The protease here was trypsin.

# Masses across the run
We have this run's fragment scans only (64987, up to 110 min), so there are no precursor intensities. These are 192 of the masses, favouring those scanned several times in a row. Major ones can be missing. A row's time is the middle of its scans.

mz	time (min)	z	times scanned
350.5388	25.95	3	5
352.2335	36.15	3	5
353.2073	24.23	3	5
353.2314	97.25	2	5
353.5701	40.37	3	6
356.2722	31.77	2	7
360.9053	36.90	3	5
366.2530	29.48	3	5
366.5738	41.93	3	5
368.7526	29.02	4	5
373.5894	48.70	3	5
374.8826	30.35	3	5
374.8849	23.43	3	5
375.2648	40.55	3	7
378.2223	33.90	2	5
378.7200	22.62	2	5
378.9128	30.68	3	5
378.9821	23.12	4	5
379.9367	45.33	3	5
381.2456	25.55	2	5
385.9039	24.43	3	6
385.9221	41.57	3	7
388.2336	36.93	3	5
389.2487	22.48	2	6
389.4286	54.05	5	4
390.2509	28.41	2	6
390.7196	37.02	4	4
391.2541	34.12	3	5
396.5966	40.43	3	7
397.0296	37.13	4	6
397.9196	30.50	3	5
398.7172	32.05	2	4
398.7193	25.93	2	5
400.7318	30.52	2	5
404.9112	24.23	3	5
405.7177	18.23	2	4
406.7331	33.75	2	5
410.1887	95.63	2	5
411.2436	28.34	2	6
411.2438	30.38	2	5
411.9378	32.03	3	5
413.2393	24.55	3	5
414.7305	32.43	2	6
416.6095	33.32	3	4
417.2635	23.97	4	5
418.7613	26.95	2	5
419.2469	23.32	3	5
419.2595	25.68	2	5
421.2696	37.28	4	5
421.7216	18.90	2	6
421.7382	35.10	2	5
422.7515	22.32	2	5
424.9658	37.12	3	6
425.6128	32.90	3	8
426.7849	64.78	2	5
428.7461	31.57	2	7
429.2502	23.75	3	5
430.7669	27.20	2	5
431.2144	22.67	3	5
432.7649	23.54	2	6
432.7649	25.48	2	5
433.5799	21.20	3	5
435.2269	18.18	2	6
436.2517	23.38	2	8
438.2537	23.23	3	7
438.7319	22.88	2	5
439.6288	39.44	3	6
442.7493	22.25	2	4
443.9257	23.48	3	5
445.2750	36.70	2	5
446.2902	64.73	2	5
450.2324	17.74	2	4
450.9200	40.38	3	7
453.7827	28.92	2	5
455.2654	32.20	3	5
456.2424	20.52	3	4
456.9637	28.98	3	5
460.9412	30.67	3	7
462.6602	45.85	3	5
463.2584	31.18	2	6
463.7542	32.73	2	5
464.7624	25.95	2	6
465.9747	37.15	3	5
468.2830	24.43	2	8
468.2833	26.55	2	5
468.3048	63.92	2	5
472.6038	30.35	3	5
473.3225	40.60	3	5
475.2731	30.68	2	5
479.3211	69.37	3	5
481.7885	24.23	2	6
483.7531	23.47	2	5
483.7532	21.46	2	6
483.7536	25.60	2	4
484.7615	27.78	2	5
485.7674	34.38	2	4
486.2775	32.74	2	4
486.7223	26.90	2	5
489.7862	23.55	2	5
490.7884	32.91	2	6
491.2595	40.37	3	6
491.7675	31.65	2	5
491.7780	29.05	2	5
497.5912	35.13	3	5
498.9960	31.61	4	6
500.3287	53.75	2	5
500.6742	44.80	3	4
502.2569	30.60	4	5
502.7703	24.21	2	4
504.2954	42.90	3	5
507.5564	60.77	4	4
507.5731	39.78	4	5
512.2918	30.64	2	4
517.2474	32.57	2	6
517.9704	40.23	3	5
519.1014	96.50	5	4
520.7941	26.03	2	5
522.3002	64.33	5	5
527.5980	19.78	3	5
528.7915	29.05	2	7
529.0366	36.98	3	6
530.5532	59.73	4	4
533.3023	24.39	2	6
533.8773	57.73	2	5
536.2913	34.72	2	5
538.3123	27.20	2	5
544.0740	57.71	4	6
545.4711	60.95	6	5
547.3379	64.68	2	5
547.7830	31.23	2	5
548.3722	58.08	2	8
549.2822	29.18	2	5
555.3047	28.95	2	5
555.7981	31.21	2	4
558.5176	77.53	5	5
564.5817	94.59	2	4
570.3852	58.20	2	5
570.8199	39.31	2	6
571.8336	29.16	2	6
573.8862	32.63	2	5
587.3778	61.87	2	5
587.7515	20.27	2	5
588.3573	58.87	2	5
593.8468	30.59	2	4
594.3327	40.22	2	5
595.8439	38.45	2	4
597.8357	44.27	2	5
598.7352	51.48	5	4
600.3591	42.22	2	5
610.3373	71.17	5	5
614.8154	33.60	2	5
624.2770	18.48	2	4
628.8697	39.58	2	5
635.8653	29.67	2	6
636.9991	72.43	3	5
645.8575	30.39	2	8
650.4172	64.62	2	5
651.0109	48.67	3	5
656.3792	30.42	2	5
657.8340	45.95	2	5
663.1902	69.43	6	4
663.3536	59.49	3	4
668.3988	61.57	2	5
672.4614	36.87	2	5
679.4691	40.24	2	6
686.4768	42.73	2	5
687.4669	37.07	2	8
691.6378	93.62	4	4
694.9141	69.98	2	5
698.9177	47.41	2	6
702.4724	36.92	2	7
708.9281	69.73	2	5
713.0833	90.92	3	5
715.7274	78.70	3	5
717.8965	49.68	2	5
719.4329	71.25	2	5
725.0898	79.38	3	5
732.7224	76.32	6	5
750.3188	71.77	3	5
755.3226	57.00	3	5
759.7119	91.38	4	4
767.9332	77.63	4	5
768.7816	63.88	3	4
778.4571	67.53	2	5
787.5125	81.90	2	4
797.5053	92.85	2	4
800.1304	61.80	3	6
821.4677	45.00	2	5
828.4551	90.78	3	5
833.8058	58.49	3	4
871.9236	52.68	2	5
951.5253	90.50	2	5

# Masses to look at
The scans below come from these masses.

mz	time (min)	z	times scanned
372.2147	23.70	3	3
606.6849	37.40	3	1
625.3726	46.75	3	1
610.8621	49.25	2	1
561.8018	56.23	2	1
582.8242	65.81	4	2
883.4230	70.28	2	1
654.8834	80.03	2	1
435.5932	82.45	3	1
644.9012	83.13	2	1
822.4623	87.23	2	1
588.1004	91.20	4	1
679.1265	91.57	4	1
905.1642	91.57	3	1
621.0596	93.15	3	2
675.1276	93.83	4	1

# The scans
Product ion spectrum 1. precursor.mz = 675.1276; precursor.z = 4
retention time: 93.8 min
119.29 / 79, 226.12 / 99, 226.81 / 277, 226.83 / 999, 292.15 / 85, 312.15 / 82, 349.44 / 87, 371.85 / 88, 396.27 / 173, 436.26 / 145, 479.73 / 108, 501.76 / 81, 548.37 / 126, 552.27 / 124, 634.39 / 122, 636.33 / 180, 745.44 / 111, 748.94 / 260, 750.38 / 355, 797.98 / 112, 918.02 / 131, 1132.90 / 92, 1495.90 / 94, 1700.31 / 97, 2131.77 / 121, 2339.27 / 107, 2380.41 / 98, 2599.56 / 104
Best candidate: (tmtpro)-MAENPQQVLDFLTDLAK(tmtpro)R (probable)
Explained peaks: 226.83: y3(3+); 750.38: b4; 636.33: b3; 396.27: y4(2+); 436.26: b1; 634.39: y8(2+); 797.98: y11(2+); 226.12: internal PQ

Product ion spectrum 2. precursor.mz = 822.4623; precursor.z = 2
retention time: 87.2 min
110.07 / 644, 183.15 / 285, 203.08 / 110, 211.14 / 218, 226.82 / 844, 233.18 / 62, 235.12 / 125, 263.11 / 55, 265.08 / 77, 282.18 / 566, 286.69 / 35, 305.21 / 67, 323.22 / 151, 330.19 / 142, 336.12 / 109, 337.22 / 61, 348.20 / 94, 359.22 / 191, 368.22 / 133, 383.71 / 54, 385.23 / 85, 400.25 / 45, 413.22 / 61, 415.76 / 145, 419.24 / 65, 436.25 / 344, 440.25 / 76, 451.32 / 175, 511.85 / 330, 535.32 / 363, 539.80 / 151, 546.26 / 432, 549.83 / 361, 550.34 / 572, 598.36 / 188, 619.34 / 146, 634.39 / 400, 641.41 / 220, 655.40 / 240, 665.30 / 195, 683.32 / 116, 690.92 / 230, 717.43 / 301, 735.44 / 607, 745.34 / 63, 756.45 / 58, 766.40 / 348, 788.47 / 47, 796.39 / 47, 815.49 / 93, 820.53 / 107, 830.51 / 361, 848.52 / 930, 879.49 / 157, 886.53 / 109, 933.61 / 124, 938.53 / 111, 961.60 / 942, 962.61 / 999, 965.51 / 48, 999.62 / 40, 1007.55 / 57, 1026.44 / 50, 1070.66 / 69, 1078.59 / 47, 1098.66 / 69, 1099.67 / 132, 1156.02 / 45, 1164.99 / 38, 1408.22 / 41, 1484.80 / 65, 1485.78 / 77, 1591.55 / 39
Best candidate: (tmtpro)-MVVTLIHPIAMD (secure)
Explained peaks: 962.61: b6 13C; 961.60: b6; 848.52: b5; 110.07: imm. H; 735.44: b4; 282.18: internal PIA; 546.26: y5; 634.39: b3; 535.32: b2; 830.51: b5-18; 549.83: b7(2+); 436.25: b1; 717.43: b4-18; 183.15: internal PI-28; 211.14: internal PI; 665.30: y6-18; 598.36: b8(2+); 235.12: internal HP; 933.61: a6; 683.32: y6; 203.08: internal AM; 336.12: y3; 820.53: a5; 348.20: internal IHP; 265.08: y2; 1098.66: b7; 305.21: tag ion; 419.24: internal HPIA; 413.22: internal PIAM

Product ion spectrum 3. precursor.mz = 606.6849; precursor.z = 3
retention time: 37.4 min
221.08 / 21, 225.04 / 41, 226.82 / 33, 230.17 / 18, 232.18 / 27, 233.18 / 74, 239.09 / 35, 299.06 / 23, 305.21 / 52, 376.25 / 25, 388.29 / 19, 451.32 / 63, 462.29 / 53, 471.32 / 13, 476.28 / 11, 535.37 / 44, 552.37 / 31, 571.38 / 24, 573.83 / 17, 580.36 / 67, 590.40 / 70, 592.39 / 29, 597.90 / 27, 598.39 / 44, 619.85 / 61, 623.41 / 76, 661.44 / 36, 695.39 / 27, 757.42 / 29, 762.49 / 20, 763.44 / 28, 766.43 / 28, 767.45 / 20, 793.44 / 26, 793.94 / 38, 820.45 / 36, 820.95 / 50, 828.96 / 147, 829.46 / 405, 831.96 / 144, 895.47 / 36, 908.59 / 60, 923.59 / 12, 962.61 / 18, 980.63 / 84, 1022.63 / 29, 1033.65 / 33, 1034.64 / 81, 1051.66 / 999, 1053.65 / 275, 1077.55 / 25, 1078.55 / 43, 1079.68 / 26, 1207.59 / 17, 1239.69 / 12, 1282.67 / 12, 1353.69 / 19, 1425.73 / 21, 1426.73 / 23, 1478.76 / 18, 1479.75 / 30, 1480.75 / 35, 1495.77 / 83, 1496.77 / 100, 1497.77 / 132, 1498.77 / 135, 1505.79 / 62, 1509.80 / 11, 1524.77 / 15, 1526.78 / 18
Best candidate: (tmtpro)-AK(tmtpro)DEADEK(tmtpro) (probable)
Explained peaks: 580.36: y2; 451.32: y1; 619.85: b6(2+); 462.29: b3(2+); 305.21: tag ion; 895.47: y5; 766.43: y4; 695.39: y3; 376.25: b1

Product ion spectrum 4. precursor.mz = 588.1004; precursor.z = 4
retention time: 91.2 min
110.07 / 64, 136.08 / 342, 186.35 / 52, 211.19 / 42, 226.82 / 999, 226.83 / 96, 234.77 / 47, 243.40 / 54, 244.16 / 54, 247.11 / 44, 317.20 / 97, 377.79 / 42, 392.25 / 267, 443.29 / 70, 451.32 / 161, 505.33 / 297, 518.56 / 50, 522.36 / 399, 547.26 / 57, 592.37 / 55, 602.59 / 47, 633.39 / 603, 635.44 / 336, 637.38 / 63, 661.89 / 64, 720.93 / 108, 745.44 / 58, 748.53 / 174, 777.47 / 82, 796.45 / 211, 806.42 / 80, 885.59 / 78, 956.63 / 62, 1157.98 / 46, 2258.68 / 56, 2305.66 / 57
Best candidate: (tmtpro)-SIQYLEQNLAHLIAK(tmtpro) (secure)
Explained peaks: 633.39: b3; 522.36: y2; 136.08: imm. Y; 635.44: y3; 505.33: b2; 392.25: b1; 796.45: b4; 748.53: y4; 451.32: y1; 720.93: y10(2+); 777.47: y11(2+); 885.59: y5; 443.29: y5(2+); 110.07: imm. H; 956.63: y6; 592.37: y8(2+)

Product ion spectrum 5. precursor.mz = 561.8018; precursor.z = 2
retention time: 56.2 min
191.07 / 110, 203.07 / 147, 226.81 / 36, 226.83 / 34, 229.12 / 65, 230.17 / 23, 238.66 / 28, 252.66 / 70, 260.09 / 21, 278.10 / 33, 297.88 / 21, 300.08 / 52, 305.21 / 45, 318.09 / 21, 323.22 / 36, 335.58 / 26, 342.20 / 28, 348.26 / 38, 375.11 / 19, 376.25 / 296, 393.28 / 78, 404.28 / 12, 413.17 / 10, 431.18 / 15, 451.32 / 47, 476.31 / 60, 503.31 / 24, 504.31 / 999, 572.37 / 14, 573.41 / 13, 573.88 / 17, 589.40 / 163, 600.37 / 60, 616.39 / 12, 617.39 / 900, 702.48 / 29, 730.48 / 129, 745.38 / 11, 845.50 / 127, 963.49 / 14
Best candidate: (tmtpro)-AQLLDSDG (secure)
Explained peaks: 504.31: b2; 617.39: b3; 376.25: b1; 589.40: a3; 203.07: internal DS; 730.48: b4; 845.50: b5; 191.07: y2; 229.12: internal LD; 600.37: b3-17; 476.31: a2; 300.08: internal DSD-18; 305.21: tag ion; 348.26: a1; 278.10: y3; 702.48: a4; 342.20: internal LLD; 318.09: internal DSD; 260.09: y3-18; 375.11: y4-18; 431.18: internal LDSD

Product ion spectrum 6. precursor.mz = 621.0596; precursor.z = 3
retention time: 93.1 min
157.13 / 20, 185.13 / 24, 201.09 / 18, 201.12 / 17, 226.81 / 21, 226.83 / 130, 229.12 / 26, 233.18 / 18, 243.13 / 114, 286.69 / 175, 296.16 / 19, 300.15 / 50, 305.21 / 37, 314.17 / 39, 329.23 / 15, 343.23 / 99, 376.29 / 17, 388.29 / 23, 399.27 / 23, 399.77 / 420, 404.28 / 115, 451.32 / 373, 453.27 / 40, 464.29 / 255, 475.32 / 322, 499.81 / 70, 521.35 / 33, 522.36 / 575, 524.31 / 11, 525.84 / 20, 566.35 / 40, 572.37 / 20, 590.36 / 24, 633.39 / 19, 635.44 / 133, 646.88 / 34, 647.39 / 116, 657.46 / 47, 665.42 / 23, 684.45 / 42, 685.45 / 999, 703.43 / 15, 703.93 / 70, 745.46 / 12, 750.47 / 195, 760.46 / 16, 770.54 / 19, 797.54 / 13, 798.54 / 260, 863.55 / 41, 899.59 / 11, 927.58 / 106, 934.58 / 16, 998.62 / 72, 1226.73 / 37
Best candidate: (tmtpro)-VAPLLEALDIAK(tmtpro) (secure)
Explained peaks: 685.45: b4; 522.36: y2; 451.32: y1; 475.32: b2; 798.54: b5; 750.47: y4; 635.44: y3; 404.28: b1; 243.13: internal LE; 927.58: b6; 998.62: b7; 300.15: internal ALD; 657.46: a4; 863.55: y5; 453.27: internal PLLE; 314.17: internal LEA; 305.21: tag ion; 1226.73: b9; 229.12: internal LD; 185.13: internal AL; 157.13: internal AL-28; 572.37: b3; 770.54: a5; 296.16: internal LEA-18; 201.09: internal EA; 376.29: a1; 201.12: internal LD-28; 934.58: y6; 524.31: internal PLLEA; 899.59: a6

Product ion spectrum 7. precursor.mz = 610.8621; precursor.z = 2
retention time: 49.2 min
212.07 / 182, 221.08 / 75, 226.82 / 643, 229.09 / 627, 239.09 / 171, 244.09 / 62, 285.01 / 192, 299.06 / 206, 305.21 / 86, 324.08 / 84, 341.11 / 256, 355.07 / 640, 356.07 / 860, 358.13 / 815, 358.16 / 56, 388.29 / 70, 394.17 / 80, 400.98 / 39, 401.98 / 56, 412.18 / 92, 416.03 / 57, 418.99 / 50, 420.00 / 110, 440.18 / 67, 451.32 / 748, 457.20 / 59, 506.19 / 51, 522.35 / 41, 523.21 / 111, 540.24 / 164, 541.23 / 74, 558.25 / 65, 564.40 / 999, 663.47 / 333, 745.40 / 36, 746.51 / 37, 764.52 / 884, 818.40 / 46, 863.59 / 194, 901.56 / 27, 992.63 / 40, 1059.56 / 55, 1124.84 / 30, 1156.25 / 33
Best candidate: NNEVTVLK(tmtpro) (secure)
Explained peaks: 564.40: y2; 764.52: y4; 358.13: b3; 451.32: y1; 229.09: b2; 663.47: y3; 341.11: b3-17; 863.59: y5; 212.07: b2-17; 540.24: b5-18; 305.21: tag ion; 541.23: b5-17; 440.18: b4-17; 558.25: b5; 244.09: internal NE; 457.20: b4; 992.63: y6; 746.51: y4-18

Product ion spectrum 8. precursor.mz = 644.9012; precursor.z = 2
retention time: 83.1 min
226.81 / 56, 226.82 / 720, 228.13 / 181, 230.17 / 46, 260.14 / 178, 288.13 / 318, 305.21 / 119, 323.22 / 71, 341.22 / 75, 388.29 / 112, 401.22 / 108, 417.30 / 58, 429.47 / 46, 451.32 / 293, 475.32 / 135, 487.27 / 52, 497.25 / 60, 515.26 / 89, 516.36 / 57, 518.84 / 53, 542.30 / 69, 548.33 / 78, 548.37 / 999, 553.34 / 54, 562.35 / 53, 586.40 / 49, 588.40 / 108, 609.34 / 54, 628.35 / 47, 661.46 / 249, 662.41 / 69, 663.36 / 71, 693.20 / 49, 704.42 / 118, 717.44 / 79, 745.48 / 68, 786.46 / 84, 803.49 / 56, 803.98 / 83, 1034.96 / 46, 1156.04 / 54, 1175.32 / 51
Best candidate: TWLNILPK(tmtpro) (secure)
Explained peaks: 548.37: y2; 288.13: b2; 451.32: y1; 661.46: y3; 228.13: internal LN; 260.14: a2; 305.21: tag ion; 401.22: b3; 515.26: b4; 341.22: internal LNI; 497.25: b4-18; 487.27: a4; 628.35: b5

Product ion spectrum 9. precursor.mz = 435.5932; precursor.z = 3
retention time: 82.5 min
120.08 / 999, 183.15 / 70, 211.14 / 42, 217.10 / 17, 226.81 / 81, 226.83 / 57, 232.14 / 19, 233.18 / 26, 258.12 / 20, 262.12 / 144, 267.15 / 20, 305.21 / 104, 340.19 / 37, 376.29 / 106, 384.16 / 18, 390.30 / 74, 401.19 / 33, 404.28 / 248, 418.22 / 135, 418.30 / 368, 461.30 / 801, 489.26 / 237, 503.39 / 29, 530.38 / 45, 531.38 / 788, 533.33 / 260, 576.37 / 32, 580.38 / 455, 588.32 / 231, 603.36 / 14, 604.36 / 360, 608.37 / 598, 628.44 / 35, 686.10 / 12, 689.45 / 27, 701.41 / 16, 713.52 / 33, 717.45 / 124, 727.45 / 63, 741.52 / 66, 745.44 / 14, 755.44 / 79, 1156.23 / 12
Best candidate: (tmtpro)-LDAIVAWGR (secure)
Explained peaks: 418.30: b1; 604.36: b3; 533.33: b2; 489.26: y4; 588.32: y5; 418.22: y3; 717.45: b4; 305.21: tag ion; 390.30: a1; 401.19: y3-17; 576.37: a3; 689.45: a4; 232.14: y2; 701.41: y6

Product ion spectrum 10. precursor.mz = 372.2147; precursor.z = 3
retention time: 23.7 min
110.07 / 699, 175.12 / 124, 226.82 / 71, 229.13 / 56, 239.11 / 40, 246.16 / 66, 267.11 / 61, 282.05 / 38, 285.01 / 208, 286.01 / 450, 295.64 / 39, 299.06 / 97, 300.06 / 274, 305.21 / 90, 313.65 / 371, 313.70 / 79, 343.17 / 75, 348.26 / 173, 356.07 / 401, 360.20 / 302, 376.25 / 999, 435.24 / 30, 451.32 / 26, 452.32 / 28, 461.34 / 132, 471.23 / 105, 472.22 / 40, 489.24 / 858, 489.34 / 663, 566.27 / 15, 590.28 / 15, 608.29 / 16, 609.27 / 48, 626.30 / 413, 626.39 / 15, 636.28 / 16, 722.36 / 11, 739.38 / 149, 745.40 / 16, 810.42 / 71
Best candidate: (tmtpro)-AIHENAR (secure)
Explained peaks: 376.25: b1; 489.24: y4; 110.07: imm. H; 489.34: b2; 626.30: y5; 313.65: y5(2+); 360.20: y3; 348.26: a1; 739.38: y6; 461.34: a2; 175.12: y1; 471.23: y4-18; 305.21: tag ion; 313.70: b3(2+); 343.17: y3-17; 246.16: y2; 267.11: internal HE; 229.13: y2-17; 609.27: y5-17; 239.11: internal HE-28; 472.22: y4-17; 435.24: b5(2+); 608.29: y5-18; 626.39: b3; 722.36: y6-17

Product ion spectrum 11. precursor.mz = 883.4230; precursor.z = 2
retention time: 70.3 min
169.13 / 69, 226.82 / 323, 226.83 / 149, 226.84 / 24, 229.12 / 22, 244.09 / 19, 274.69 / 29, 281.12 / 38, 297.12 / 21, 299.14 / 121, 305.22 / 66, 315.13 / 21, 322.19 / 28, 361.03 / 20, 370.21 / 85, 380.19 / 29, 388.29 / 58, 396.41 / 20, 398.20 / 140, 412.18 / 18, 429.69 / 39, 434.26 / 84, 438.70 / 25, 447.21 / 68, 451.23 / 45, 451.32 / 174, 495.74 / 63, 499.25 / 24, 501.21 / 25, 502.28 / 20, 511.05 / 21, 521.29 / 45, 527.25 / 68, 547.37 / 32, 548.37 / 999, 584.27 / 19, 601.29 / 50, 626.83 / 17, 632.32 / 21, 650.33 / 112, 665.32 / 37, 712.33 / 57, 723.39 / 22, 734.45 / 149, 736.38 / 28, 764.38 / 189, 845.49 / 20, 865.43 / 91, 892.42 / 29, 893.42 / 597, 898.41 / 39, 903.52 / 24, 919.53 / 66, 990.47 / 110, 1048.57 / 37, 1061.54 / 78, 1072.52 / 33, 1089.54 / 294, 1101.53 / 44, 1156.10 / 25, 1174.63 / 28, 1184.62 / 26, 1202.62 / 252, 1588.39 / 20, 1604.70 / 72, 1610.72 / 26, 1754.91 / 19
Best candidate: (tmtpro)-MNDISTAYDEFR (outside chance)
Explained peaks: 865.43: b5; 305.22: tag ion; 451.23: y3; 1101.53: y9; 665.32: b3; 322.19: y2
Probably co-isolated: (tmtpro)-ESENEPVIPSNVEGQWPK(tmtpro), charge 3, m/z 883.14; its peaks: 451.32: y1; 521.29: b2; 548.37: y2; 650.33: b3; 734.45: y3; 764.38: b4; 893.42: b5; 919.53: y5; 990.47: b6; 1048.57: y6; 1089.54: b7; 1202.62: b8

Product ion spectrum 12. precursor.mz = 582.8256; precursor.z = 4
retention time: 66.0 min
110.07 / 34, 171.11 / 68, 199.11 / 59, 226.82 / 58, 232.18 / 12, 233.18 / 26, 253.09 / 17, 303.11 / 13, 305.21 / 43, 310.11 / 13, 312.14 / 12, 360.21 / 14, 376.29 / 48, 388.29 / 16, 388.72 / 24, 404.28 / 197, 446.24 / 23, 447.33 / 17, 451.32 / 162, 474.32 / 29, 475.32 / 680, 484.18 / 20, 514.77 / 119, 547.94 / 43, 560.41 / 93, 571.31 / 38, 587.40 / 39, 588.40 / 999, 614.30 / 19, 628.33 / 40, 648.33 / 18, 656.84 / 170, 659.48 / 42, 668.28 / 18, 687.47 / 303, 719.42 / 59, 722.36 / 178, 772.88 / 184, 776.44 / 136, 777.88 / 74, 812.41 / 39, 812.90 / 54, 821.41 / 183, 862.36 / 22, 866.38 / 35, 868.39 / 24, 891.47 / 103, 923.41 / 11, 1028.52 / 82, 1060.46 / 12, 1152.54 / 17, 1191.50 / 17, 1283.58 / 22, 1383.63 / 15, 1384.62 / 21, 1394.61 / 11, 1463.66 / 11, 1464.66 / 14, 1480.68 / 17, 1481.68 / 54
Best candidate: (tmtpro)-VALVPTMGNLHDGHMK(tmtpro) (secure)
Explained peaks: 588.40: b3; 475.32: b2; 687.47: b4; 404.28: b1; 772.88: y11(2+); 821.41: y12(2+); 722.36: y10(2+); 656.84: y9(2+); 451.32: y1; 776.44: y4; 514.77: y6(2+); 891.47: y5; 560.41: a3; 1028.52: y6; 171.11: internal PT-28; 719.42: y3; 199.11: internal PT; 812.90: y12-17(2+); 376.29: a1; 547.94: y12(3+); 305.21: tag ion; 659.48: a4; 628.33: y8(2+); 812.41: y12-18(2+); 571.31: y7(2+); 110.07: imm. H; 388.72: y4(2+); 446.24: y5(2+); 614.30: internal PTMGNL; 648.33: y9-17(2+); 253.09: internal HD; 447.33: a2; 360.21: y3(2+); 303.11: internal MGN; 310.11: internal HDG

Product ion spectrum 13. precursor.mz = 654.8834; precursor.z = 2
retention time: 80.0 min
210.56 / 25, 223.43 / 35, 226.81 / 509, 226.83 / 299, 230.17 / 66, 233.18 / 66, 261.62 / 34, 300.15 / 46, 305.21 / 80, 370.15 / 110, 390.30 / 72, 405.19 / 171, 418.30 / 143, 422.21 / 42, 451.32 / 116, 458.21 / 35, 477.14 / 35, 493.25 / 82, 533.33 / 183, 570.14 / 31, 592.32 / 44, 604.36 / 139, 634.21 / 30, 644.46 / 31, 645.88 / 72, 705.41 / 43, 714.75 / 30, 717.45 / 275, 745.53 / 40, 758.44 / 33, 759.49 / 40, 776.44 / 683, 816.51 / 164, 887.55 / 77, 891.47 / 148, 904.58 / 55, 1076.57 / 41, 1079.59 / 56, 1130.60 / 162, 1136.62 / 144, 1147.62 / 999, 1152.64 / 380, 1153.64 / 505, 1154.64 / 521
Relative to scan 9, this peptide measures about 3.99 Da heavier. Shared peaks include scan 9's b1, b2, b3 and b4. Moved by the same mass: that scan's y3 to 422.21, y4 to 493.25, y5 to 592.32, y6 to 705.41.
Best candidate: (tmtpro)-LDAIVAW(kyn)GR (probable)
Explained peaks: 776.44: y7; 717.45: b4; 533.33: b2; 405.19: y3-17; 816.51: b5; 891.47: y8; 418.30: b1; 604.36: b3; 493.25: y4; 305.21: tag ion; 887.55: b6; 390.30: a1; 645.88: parent-18(2+); 300.15: internal DAI; 592.32: y5; 705.41: y6; 422.21: y3

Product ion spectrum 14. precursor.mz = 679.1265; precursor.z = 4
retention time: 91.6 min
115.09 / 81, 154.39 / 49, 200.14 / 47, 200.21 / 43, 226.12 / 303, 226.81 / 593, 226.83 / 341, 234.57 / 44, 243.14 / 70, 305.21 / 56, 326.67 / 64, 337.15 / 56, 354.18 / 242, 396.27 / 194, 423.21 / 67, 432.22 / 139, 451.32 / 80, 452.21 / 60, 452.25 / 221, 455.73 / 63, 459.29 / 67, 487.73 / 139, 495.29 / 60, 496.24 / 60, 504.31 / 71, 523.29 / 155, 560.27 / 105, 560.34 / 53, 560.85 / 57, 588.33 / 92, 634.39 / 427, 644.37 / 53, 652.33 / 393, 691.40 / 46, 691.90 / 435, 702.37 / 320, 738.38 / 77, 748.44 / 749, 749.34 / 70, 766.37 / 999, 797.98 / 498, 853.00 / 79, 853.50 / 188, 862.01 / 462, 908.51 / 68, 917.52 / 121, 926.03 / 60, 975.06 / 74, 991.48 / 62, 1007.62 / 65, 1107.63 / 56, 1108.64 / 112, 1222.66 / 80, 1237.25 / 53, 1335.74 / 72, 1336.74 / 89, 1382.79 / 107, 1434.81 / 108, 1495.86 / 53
Compared with scan 1, the neutral mass is about 16.00 Da heavier. The peaks in common include that scan's y4(2+), y8(2+) and y11(2+). Shifted by that mass: that scan's b1 to 452.25, b3 to 652.33, b4 to 766.37.
Best candidate: (tmtpro)-M(ox)AENPQQVLDFLTDLAK(tmtpro)R (secure)
Explained peaks: 766.37: b4; 748.44: y10(2+); 797.98: y11(2+); 862.01: y12(2+); 691.90: y9(2+); 634.39: y8(2+); 652.33: b3; 702.37: b4-64; 226.12: internal PQ; 354.18: internal PQQ; 452.25: b1; 396.27: y4(2+); 853.50: y12-17(2+); 523.29: b2; 917.52: y13-17(2+); 1382.79: y9; 588.33: b3-64; 853.00: y12-18(2+); 738.38: a4; 504.31: y6(2+); 749.34: b4-17; 459.29: b2-64; 1007.62: y6; 991.48: b6; 495.29: a2; 926.03: y13(2+); 560.85: y7(2+); 305.21: tag ion; 1495.86: y10

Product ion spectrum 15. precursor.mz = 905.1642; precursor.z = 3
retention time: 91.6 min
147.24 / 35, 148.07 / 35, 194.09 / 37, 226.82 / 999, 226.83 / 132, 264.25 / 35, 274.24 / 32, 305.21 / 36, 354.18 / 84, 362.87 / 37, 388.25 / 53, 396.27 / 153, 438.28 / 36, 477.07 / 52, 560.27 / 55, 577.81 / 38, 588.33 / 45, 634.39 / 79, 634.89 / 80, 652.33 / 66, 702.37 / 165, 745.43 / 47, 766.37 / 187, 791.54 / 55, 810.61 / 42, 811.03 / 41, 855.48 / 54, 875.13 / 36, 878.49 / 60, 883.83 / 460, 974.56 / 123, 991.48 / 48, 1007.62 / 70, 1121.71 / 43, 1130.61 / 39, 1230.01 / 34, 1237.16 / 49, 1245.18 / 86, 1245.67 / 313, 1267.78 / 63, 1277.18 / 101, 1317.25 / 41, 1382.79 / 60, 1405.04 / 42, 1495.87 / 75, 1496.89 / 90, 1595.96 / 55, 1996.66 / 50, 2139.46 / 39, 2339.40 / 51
Same neutral mass as scan 14, in a different charge state and at about the same time. Recurring here: scan 14's b3, b4, b6, y4(2+), y6, y8(2+), y9 and y10.
Best candidate: (tmtpro)-M(ox)AENPQQVLDFLTDLAK(tmtpro)R (probable)
Explained peaks: 883.83: parent-64(3+); 766.37: b4; 702.37: b4-64; 396.27: y4(2+); 974.56: y14(2+); 354.18: internal PQQ; 634.89: y8(2+) 13C; 634.39: y8(2+); 1495.87: y10; 1007.62: y6; 652.33: b3; 1267.78: y8; 1382.79: y9; 791.54: y4; 991.48: b6; 588.33: b3-64; 305.21: tag ion

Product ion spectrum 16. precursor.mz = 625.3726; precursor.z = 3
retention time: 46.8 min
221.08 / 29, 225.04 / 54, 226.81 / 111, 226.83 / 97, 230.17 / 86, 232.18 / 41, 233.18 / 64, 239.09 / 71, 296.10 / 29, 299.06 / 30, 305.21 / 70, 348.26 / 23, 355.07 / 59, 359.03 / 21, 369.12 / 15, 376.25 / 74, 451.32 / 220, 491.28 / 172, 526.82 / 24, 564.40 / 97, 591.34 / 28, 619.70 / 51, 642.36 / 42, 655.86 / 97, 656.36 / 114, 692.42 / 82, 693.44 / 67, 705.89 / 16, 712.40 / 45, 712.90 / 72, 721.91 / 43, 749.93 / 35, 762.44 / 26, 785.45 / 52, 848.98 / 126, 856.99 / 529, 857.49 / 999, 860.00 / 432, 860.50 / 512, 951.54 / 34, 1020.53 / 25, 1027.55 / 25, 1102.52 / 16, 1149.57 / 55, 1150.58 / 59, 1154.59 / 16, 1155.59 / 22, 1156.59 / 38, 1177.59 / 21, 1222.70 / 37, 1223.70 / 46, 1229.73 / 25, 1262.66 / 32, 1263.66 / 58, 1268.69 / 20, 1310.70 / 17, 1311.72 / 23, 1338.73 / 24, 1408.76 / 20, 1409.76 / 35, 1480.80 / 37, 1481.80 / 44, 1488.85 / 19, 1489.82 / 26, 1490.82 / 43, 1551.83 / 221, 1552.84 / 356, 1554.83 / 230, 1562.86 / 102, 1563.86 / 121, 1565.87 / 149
Best candidate: (tmtpro)-ADK(tmtpro)EQ(deam)EIK(tmtpro) (secure)
Explained peaks: 451.32: y1; 491.28: b2; 656.36: b6(2+) 13C; 655.86: b6(2+); 564.40: y2; 692.42: y6(2+); 376.25: b1; 712.90: b7(2+) 13C; 305.21: tag ion; 693.44: y3; 619.70: parent-17(3+); 712.40: b7(2+); 749.93: y7(2+); 951.54: y5; 591.34: b5(2+); 526.82: b4(2+); 348.26: a1; 1310.70: b6

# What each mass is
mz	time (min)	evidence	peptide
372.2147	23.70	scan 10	(tmtpro)-AIHENAR
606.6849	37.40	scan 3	(tmtpro)-AK(tmtpro)DEADEK(tmtpro)
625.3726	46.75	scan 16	(tmtpro)-ADK(tmtpro)EQ(deam)EIK(tmtpro)
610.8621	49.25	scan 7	NNEVTVLK(tmtpro)
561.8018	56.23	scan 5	(tmtpro)-AQLLDSDG
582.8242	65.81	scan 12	(tmtpro)-VALVPTMGNLHDGHMK(tmtpro)
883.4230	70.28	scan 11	(tmtpro)-MNDISTAYDEFR (only a guess)
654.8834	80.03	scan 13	(tmtpro)-LDAIVAW(kyn)GR
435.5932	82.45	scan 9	(tmtpro)-LDAIVAWGR
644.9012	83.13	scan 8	TWLNILPK(tmtpro)
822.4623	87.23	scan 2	(tmtpro)-MVVTLIHPIAMD
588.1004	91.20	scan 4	(tmtpro)-SIQYLEQNLAHLIAK(tmtpro)
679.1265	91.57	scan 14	(tmtpro)-M(ox)AENPQQVLDFLTDLAK(tmtpro)R
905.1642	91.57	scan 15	(tmtpro)-M(ox)AENPQQVLDFLTDLAK(tmtpro)R
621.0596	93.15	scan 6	(tmtpro)-VAPLLEALDIAK(tmtpro)
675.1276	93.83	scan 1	(tmtpro)-MAENPQQVLDFLTDLAK(tmtpro)R